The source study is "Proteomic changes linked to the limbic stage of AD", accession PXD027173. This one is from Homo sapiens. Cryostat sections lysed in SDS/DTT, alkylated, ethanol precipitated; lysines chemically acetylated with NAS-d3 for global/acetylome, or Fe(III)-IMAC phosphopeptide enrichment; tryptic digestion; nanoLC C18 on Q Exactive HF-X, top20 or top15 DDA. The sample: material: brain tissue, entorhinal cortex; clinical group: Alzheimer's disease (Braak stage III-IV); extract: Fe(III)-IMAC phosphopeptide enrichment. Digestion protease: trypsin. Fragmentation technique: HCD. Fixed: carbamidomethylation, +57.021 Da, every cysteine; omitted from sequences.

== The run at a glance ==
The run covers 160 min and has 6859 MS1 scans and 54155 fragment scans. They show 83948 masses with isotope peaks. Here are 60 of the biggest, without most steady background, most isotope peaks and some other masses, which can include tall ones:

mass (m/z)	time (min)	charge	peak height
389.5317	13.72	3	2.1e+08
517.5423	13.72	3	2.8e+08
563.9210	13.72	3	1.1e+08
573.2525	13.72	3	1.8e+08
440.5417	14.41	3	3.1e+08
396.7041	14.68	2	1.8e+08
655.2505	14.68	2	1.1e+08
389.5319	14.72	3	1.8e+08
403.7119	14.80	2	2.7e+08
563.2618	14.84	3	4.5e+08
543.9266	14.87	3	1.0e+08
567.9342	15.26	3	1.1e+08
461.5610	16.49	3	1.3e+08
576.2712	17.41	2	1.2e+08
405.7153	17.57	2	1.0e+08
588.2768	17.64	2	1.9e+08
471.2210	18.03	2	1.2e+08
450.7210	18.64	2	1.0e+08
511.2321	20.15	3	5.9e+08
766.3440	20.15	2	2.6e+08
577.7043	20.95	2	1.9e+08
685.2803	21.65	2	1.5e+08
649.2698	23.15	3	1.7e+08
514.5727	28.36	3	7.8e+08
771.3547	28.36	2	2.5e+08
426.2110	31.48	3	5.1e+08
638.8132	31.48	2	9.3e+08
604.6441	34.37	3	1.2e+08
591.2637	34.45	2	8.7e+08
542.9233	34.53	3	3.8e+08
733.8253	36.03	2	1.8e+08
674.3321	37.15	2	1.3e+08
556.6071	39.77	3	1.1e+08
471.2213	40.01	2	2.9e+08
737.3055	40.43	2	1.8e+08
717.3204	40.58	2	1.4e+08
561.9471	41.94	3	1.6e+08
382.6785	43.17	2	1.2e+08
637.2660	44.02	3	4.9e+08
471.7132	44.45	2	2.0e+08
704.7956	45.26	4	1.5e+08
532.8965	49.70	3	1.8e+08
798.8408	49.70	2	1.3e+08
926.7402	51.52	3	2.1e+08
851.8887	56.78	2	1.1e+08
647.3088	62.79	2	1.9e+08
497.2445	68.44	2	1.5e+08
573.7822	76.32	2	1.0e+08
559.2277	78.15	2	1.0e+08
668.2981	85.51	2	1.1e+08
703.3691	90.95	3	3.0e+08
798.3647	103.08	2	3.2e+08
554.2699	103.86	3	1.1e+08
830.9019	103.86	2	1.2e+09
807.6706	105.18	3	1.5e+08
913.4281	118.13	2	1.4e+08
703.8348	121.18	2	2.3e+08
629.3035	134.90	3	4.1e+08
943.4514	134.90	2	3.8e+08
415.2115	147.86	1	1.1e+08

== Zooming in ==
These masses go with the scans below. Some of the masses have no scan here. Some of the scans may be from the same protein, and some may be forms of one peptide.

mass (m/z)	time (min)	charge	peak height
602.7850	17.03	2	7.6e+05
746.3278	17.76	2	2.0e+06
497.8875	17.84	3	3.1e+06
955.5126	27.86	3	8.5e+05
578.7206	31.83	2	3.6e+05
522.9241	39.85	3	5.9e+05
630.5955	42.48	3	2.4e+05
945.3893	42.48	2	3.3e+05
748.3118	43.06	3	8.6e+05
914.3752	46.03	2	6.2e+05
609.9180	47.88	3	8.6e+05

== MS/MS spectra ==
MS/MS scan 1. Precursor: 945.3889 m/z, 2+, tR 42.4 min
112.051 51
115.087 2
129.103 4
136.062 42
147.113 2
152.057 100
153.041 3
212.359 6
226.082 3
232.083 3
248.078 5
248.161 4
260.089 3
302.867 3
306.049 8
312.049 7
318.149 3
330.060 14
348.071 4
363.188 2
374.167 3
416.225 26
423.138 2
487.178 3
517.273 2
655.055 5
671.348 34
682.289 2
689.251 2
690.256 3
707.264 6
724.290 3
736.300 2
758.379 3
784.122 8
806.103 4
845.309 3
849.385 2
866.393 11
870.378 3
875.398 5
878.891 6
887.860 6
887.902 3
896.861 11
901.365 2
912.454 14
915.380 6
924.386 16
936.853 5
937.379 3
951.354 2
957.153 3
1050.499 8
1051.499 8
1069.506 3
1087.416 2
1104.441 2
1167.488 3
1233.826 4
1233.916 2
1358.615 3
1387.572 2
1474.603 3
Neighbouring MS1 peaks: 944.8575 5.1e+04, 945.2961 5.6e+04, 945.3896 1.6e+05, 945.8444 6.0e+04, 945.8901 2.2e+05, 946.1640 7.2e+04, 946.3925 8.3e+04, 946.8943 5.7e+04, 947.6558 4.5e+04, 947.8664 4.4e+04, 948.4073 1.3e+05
Peak annotations: y4 at 416.225, y5 at 517.273, y7 at 671.348, y8 at 758.379, y10 at 912.454, b3 at 260.089
Possible identities:
1) SGDRSGYSS(+79.97)PGSPGTPGSR via the M+1 peak (0.50)
2) SGDRSGYS(+79.97)SPGSPGTPGSR via the M+1 peak (0.15)
3) SGDRS(+79.97)GYSSPGSPGTPGSR via the M+1 peak (0.10)
These differ only in where the modification sits.

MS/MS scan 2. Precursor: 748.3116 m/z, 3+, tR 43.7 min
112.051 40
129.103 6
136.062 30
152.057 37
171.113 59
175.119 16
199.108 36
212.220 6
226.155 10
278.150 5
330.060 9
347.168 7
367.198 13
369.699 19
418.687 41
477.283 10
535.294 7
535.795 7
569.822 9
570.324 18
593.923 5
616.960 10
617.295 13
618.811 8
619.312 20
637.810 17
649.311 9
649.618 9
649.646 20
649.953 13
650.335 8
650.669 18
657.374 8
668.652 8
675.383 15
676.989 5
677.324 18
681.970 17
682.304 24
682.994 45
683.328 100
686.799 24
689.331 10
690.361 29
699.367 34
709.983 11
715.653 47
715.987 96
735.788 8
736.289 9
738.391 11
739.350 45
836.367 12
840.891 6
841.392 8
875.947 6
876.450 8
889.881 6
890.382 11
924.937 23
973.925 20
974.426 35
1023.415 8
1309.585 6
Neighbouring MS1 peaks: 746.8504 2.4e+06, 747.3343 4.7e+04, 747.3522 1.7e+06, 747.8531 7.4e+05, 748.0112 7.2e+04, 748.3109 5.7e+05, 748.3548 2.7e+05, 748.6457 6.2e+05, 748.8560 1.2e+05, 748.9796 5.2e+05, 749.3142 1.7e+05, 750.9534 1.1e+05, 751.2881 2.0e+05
Peak annotations: y1 at 175.119, y3 at 347.168, y7 at 836.367, y7^2+ at 418.687, y13^2+ at 735.788, b2 at 199.108, b4 at 367.198, y7-H3PO4 at 738.391, y7-H3PO4^2+ at 369.699, y13-H3PO4^2+ at 686.799, y16-H3PO4^2+ at 889.881, y18-H3PO4^2+ at 973.925, b3-H2O at 278.150, b7-H3PO4 at 675.383, b13-H3PO4 at 1309.585, a2 at 171.113, p-H3PO4^3+ at 715.653, p-H3PO4^3+ iso1 at 715.987, y13^2+ iso1 at 736.289, y16-H3PO4^2+ iso1 at 890.382, y18-H3PO4^2+ iso1 at 974.426
Possible identities:
1) TPPAPKT(+79.97)PPS(+79.97)SGEPPKS(+79.97)GDR (0.50)
2) TPPAPKT(+79.97)PPSS(+79.97)GEPPKS(+79.97)GDR (0.40)
These differ only in where the modification sits.

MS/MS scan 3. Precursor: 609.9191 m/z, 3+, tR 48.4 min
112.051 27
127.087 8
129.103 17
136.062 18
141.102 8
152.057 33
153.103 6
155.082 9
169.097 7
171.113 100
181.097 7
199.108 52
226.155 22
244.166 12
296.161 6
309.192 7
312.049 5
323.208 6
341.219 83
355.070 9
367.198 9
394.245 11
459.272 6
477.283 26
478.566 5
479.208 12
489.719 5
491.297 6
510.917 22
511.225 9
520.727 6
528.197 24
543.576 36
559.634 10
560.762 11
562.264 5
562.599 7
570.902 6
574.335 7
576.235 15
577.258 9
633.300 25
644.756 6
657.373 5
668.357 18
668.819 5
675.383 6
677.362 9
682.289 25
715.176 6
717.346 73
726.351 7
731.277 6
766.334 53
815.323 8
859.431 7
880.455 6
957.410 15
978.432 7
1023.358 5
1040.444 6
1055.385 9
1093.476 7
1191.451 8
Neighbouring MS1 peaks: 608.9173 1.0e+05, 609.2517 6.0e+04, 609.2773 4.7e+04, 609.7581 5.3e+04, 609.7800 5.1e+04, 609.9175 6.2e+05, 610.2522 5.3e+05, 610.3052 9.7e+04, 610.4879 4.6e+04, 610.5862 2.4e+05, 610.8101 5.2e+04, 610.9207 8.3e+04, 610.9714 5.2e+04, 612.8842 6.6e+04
Peak annotations: y2 at 244.166, y3 at 341.219, y3^2+ at 171.113, y9 at 1055.385, y9^2+ at 528.197, y12^2+ at 731.277, y14^2+ at 815.323, y15^3+ at 576.235, b2 at 199.108, b3 at 296.161, b4 at 367.198, y1-H2O at 129.103, y2-H2O at 226.155, y3-H2O at 323.208, y9-H3PO4 at 957.410, y9-H3PO4^2+ at 479.208, y12-H3PO4^2+ at 682.289, y14-H3PO4^2+ at 766.334, b2-H2O at 181.097, b6-H2O at 574.335, b7-H3PO4 at 675.383, p-H3PO4^3+ at 577.258, int PA-CO at 141.102, int PA at 169.097, int PAPK at 394.245, int PPAPK at 491.297, int PPS(+79.97)S(+79.97)GE at 715.176
Possible identities:
1) TPPAPKT(+79.97)PPS(+79.97)S(+79.97)GEPPK (0.75)

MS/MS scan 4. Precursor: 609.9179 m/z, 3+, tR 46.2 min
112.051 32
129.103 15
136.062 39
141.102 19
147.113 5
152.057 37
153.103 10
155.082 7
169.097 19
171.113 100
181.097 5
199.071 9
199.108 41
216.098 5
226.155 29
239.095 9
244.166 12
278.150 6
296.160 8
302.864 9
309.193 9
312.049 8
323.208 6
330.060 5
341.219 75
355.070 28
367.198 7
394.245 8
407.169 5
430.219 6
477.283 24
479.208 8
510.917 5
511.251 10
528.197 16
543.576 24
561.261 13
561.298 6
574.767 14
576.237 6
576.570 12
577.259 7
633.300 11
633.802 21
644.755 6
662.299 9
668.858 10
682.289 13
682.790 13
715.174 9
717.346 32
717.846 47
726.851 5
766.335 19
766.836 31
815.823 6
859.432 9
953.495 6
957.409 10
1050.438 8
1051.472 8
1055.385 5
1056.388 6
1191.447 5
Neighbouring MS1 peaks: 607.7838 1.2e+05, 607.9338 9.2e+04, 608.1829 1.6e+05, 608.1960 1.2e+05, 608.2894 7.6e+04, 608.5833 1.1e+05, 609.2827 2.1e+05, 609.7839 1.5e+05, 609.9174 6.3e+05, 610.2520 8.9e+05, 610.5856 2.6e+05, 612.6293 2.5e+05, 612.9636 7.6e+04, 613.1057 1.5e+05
Peak annotations: y1 at 147.113, y2 at 244.166, y3 at 341.219, y3^2+ at 171.113, y9 at 1055.385, y9^2+ at 528.197, y15^3+ at 576.237, b2 at 199.108, b3 at 296.160, b4 at 367.198, y1-H2O at 129.103, y2-H2O at 226.155, y3-H2O at 323.208, y9-H3PO4 at 957.409, y9-H3PO4^2+ at 479.208, y12-H3PO4^2+ at 682.289, y14-H3PO4^2+ at 766.335, b2-H2O at 181.097, b3-H2O at 278.150, p-H3PO4^3+ at 577.259, int PAPK at 394.245, int PKT(+79.97) at 407.169, int PPS(+79.97)S(+79.97)GE at 715.174, y15^3+ iso1 at 576.570, y12-H3PO4^2+ iso1 at 682.790, y14-H3PO4^2+ iso1 at 766.836, y9 iso1 at 1056.388
Possible identities:
1) TPPAPKT(+79.97)PPS(+79.97)S(+79.97)GEPPK (0.85)

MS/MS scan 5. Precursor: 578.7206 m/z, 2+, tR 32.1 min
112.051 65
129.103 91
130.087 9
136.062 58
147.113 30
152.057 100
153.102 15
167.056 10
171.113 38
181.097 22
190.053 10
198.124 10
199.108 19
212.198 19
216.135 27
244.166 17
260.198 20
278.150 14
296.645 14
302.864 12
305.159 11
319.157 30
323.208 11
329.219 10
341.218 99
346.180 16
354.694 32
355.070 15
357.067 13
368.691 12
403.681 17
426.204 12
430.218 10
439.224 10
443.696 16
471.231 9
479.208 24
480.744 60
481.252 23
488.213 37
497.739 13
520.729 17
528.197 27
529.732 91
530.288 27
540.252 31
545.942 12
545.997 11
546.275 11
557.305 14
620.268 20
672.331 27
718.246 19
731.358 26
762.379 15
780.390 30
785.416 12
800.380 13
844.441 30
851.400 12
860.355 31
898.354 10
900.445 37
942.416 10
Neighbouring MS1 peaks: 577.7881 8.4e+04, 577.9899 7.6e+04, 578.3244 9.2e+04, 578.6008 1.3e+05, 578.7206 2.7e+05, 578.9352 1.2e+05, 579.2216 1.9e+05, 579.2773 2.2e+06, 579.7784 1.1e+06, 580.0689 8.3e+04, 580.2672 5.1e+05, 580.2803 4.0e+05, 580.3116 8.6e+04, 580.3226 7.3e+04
Peak annotations: y1 at 147.113, y2 at 244.166, y3 at 341.218, y9^2+ at 488.213, y1-H2O at 129.103, y1-NH3 at 130.087, y3-H2O at 323.208, y8-H3PO4 at 780.390, y8-H2O at 860.355, y9-H3PO4^2+ at 439.224, y9-H2O^2+ at 479.208, b2-H3PO4 at 181.097, b3-H3PO4 at 278.150, b7-H3PO4 at 718.246, p-H3PO4^2+ at 529.732
Possible identities:
1) T(+79.97)PPS(+79.97)SGEPPK (0.50)
2) T(+79.97)PPSS(+79.97)GEPPK (0.45)
3) TPPS(+79.97)S(+79.97)GEPPK (0.05)
These differ only in where the modification sits.

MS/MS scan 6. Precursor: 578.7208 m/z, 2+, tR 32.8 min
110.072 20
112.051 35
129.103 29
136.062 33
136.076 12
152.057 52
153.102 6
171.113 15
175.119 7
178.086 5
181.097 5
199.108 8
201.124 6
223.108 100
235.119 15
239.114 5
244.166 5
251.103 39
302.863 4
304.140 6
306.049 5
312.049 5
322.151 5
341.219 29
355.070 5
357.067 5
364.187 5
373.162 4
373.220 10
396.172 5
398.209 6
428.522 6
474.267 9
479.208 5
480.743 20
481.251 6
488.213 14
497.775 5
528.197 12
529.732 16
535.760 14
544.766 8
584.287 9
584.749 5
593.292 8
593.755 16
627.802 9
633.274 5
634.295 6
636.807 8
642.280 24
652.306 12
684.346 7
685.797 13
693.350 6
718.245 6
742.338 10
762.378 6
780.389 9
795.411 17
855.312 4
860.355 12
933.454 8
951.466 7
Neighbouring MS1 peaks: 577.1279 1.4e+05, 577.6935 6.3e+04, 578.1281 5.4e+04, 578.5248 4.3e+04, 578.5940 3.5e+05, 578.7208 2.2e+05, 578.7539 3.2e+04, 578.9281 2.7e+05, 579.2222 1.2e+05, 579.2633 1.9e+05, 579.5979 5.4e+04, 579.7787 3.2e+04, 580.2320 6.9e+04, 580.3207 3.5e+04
Peak annotations: y2 at 244.166, y3 at 341.219, y9^2+ at 488.213, y1-H2O at 129.103, y8-H3PO4 at 780.389, y8-H2O at 860.355, y9-H2O^2+ at 479.208, b2-H3PO4 at 181.097, b7-H3PO4 at 718.245, p-H3PO4^2+ at 529.732
Possible identities:
1) T(+79.97)PPS(+79.97)SGEPPK (0.45)
2) T(+79.97)PPSS(+79.97)GEPPK (0.30)
3) TPPS(+79.97)S(+79.97)GEPPK (0.15)
These differ only in where the modification sits.

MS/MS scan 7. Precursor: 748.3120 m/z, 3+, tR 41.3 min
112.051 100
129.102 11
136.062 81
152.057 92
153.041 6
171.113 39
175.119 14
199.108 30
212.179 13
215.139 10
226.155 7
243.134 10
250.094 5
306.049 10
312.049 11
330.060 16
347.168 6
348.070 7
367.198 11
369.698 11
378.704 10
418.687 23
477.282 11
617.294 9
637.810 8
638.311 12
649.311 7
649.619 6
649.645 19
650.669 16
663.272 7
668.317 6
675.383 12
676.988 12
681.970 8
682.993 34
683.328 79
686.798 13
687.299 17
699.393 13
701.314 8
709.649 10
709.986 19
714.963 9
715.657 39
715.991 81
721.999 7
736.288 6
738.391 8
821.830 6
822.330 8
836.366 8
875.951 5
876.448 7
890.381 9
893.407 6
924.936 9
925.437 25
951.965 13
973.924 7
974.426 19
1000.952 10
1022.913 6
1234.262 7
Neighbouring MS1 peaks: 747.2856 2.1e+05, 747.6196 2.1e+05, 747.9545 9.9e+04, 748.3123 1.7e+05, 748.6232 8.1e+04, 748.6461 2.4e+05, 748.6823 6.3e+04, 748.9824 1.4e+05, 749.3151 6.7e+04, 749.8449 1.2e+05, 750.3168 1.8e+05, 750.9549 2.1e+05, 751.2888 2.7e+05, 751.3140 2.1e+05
Peak annotations: y1 at 175.119, y3 at 347.168, y7 at 836.366, y7^2+ at 418.687, y18^2+ at 1022.913, b2 at 199.108, b4 at 367.198, y7-H3PO4 at 738.391, y7-H3PO4^2+ at 369.698, y13-H3PO4^2+ at 686.798, y18-H3PO4^2+ at 973.924, b7-H3PO4 at 675.383, a2 at 171.113, p-H3PO4^3+ at 715.657, y13-H3PO4^2+ iso1 at 687.299, p-H3PO4^3+ iso1 at 715.991
Possible identities:
1) TPPAPKT(+79.97)PPS(+79.97)SGEPPKS(+79.97)GDR (0.45)
2) TPPAPKT(+79.97)PPSS(+79.97)GEPPKS(+79.97)GDR (0.40)
These differ only in where the modification sits.

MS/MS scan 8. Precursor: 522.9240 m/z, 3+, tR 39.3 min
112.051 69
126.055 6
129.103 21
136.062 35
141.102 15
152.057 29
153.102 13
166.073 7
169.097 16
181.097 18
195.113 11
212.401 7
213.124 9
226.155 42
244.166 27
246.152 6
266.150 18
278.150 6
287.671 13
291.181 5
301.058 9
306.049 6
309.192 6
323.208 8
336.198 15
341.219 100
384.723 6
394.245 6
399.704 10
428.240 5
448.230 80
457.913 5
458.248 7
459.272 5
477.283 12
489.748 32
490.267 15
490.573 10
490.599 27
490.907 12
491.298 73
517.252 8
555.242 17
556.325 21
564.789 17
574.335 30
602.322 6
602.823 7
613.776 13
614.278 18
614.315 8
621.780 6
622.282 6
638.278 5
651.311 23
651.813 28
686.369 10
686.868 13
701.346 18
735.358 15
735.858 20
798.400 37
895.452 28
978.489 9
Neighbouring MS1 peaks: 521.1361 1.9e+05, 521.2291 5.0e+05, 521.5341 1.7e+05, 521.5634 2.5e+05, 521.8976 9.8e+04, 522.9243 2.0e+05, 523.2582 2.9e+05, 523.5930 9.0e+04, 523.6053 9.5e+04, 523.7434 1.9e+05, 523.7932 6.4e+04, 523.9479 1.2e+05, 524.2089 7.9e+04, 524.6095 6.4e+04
Peak annotations: y2 at 244.166, y3 at 341.219, y6 at 614.315, y7 at 701.346, y8 at 798.400, y8^2+ at 399.704, y9 at 895.452, y9^2+ at 448.230, y12^2+ at 651.311, y14^2+ at 735.358, y14^3+ at 490.573, b2 at 195.113, b3 at 266.150, b5 at 491.298, b5^2+ at 246.152, b12^2+ at 613.776, y1-H2O at 129.103, y2-H2O at 226.155, y3-H2O at 323.208, y10-H3PO4 at 978.489, y10-H3PO4^2+ at 489.748, y12-H3PO4^2+ at 602.322, y14-H3PO4^2+ at 686.369, b6-H3PO4 at 574.335, b6-H3PO4^2+ at 287.671, b7-H3PO4^2+ at 336.198, b8-H3PO4^2+ at 384.723, b9-H3PO4^2+ at 428.240, b12-H3PO4^2+ at 564.789, p-H3PO4^3+ at 490.267, p-NH3^3+ at 517.252, int PA-CO at 141.102, int PA at 169.097, int PAPK at 394.245, int PPSSGE at 555.242, p-H3PO4^3+ iso1 at 490.599, y14^3+ iso1 at 490.907, y12-H3PO4^2+ iso1 at 602.823, b12^2+ iso1 at 614.278, y12^2+ iso1 at 651.813, y14-H3PO4^2+ iso1 at 686.868, y14^2+ iso1 at 735.858
Possible identities:
1) PPAPKT(+79.97)PPSSGEPPK (0.99)

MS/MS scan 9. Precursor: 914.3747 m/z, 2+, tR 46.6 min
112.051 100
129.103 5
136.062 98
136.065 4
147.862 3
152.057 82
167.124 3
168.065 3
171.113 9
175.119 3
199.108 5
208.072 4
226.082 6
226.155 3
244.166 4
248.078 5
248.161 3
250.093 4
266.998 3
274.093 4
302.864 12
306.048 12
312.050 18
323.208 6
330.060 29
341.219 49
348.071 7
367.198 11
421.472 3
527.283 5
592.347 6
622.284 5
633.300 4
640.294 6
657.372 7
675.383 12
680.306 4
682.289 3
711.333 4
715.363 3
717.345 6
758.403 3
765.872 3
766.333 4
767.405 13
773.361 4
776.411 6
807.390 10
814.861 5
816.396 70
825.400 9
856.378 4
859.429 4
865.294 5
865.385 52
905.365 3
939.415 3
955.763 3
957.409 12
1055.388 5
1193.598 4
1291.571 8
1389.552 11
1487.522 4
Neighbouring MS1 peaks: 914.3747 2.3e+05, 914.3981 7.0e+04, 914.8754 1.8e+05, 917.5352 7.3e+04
Same neutral mass as scan 4, in a different charge state and at about the same time. The peaks in common include that scan's b2, b4, y2, y3 and y9.
Peak annotations: y2 at 244.166, y3 at 341.219, y5 at 527.283, y9 at 1055.388, b2 at 199.108, b4 at 367.198, b6 at 592.347, b7 at 773.361, b13 at 1487.522, y1-H2O at 129.103, y2-H2O at 226.155, y3-H2O at 323.208, y9-H3PO4 at 957.409, y12-H3PO4^2+ at 682.289, y14-H3PO4^2+ at 766.333, y15-H3PO4^2+ at 814.861, b7-H3PO4 at 675.383, b13-H3PO4 at 1389.552, a2 at 171.113, p-H3PO4^2+ at 865.385, p-H2O^2+ at 905.365
Possible identities:
1) TPPAPKT(+79.97)PPS(+79.97)S(+79.97)GEPPK (0.99)

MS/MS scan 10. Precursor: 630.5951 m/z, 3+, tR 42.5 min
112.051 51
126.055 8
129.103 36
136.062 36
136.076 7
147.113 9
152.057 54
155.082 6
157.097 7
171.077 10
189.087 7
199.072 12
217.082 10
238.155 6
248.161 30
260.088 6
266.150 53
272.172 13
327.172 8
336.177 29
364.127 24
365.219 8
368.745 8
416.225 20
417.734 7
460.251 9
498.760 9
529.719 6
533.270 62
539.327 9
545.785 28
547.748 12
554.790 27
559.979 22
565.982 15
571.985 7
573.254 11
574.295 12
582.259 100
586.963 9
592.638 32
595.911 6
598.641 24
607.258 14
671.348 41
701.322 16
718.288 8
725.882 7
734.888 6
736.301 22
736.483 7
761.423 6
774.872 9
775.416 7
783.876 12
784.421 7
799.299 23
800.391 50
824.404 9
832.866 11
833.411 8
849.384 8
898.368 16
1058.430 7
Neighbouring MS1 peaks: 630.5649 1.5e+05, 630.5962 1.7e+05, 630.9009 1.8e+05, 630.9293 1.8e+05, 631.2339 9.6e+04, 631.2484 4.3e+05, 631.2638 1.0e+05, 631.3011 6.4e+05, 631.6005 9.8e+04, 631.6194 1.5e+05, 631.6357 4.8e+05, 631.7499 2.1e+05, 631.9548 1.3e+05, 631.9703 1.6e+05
Peak annotations: y4 at 416.225, y6 at 574.295, y7 at 671.348, y7^2+ at 336.177, b3 at 260.088, y7-H2O^2+ at 327.172, Y immonium at 136.076
Possible identities:
1) SGDRSGYSS(+79.97)PGSPGTPGSR via the M+1 peak (0.15)
2) SGDRSGYS(+79.97)SPGSPGTPGSR via the M+1 peak (0.05)
3) SGDRSGY(+79.97)SSPGSPGTPGSR via the M+1 peak (0.05)
These differ only in where the modification sits.

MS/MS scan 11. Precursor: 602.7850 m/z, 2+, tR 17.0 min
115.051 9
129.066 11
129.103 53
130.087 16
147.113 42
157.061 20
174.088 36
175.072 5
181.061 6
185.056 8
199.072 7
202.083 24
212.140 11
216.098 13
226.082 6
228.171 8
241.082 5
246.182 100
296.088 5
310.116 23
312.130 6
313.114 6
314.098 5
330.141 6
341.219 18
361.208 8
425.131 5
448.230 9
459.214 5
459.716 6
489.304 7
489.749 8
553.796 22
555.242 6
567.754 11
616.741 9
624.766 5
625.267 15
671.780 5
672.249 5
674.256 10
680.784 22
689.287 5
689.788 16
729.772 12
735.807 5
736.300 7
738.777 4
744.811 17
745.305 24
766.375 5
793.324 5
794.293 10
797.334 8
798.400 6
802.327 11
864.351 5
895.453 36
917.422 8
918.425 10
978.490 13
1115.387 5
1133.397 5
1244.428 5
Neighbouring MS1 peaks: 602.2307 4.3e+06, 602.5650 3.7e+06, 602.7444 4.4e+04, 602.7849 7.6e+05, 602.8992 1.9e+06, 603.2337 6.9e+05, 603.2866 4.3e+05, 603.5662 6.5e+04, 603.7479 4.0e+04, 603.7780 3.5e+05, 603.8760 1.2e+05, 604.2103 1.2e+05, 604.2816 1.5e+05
Compared with scan 8, this peptide measures about 362.19 Da lighter. Recurring here: scan 8's y3, y8, y9 and y9^2+.
Peak annotations: y1 at 147.113, y3 at 341.219, y8 at 798.400, y9 at 895.453, y9^2+ at 448.230, b2 at 310.116, b8 at 864.351, y1-H2O at 129.103, y1-NH3 at 130.087, y10-H3PO4 at 978.490, y10-H3PO4^2+ at 489.749, b2-H3PO4 at 212.140, b8-H3PO4 at 766.375, p-H3PO4^2+ at 553.796, int PPSSGE at 555.242
Possible identities:
1) KT(+79.97)PPSSGEPPK (0.99)

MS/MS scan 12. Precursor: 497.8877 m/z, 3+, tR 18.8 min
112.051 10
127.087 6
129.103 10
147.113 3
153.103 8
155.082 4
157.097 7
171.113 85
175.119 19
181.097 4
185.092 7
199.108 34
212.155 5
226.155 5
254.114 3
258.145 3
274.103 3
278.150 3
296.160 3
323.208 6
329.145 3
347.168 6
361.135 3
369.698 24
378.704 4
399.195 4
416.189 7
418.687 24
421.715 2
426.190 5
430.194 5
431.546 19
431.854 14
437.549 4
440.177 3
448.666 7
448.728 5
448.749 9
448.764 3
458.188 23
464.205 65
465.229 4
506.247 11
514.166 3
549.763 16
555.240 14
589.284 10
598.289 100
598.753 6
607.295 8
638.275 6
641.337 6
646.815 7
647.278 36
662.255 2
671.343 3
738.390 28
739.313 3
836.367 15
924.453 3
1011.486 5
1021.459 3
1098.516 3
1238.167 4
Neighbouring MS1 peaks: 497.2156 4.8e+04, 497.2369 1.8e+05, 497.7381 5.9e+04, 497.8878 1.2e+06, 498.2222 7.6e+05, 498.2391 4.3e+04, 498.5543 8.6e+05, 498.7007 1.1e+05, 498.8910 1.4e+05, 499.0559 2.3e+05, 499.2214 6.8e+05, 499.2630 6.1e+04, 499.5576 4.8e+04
Peak annotations: y1 at 175.119, y3 at 347.168, y4 at 514.166, y6 at 739.313, y7 at 836.367, y7^2+ at 418.687, y10^2+ at 555.240, y11^2+ at 598.753, y12^2+ at 647.278, y12^3+ at 431.854, y13^3+ at 464.205, b2 at 199.108, b3 at 296.160, y4-H3PO4 at 416.189, y6-H3PO4 at 641.337, y7-H3PO4 at 738.390, y7-H3PO4^2+ at 369.698, y9-H3PO4 at 924.453, y10-H3PO4 at 1011.486, y10-H3PO4^2+ at 506.247, y11-H3PO4 at 1098.516, y11-H3PO4^2+ at 549.763, y12-H3PO4^2+ at 598.289, y13-H3PO4^2+ at 646.815, b2-H2O at 181.097, b3-H2O at 278.150, b7-H2O at 638.275, a2 at 171.113, p-H3PO4^3+ at 465.229, int PS-CO at 157.097, int PS at 185.092, int PK at 226.155, int SGE at 274.103, int PPK at 323.208, int PSSG at 329.145, int SSGE at 361.135, int PSSGE at 458.188, int PPKS(+79.97)GD at 662.255
Possible identities:
1) TPPSSGEPPKS(+79.97)GDR (0.99)

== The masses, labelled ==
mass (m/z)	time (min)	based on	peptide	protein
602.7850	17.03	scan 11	KT(+79.97)PPSSGEPPK	MAPT
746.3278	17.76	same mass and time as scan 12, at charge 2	TPPSSGEPPKS(+79.97)GDR	MAPT
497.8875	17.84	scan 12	TPPSSGEPPKS(+79.97)GDR	MAPT
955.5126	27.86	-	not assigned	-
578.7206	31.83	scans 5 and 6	T(+79.97)PPS(+79.97)SGEPPK (site uncertain)	MAPT
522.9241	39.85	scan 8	PPAPKT(+79.97)PPSSGEPPK	MAPT
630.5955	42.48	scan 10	SGDRSGYSS(+79.97)PGSPGTPGSR via the M+1 peak (only a guess)	MAPT, if the peptide is right
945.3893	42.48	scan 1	SGDRSGYSS(+79.97)PGSPGTPGSR via the M+1 peak (uncertain)	MAPT, if the peptide is right
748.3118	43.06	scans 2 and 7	TPPAPKT(+79.97)PPS(+79.97)SGEPPKS(+79.97)GDR (site uncertain)	MAPT
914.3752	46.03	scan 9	TPPAPKT(+79.97)PPS(+79.97)S(+79.97)GEPPK	MAPT
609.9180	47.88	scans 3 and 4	TPPAPKT(+79.97)PPS(+79.97)S(+79.97)GEPPK	MAPT

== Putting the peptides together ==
- Scans 2, 4, 5, 6, 7, 8, 9, 11 and 12: 6 peptides of Microtubule-associated protein tau (MAPT, P10636). These scans cover residues 492-511 of its 758 residues. Scans 1, 3 and 10 may belong here too.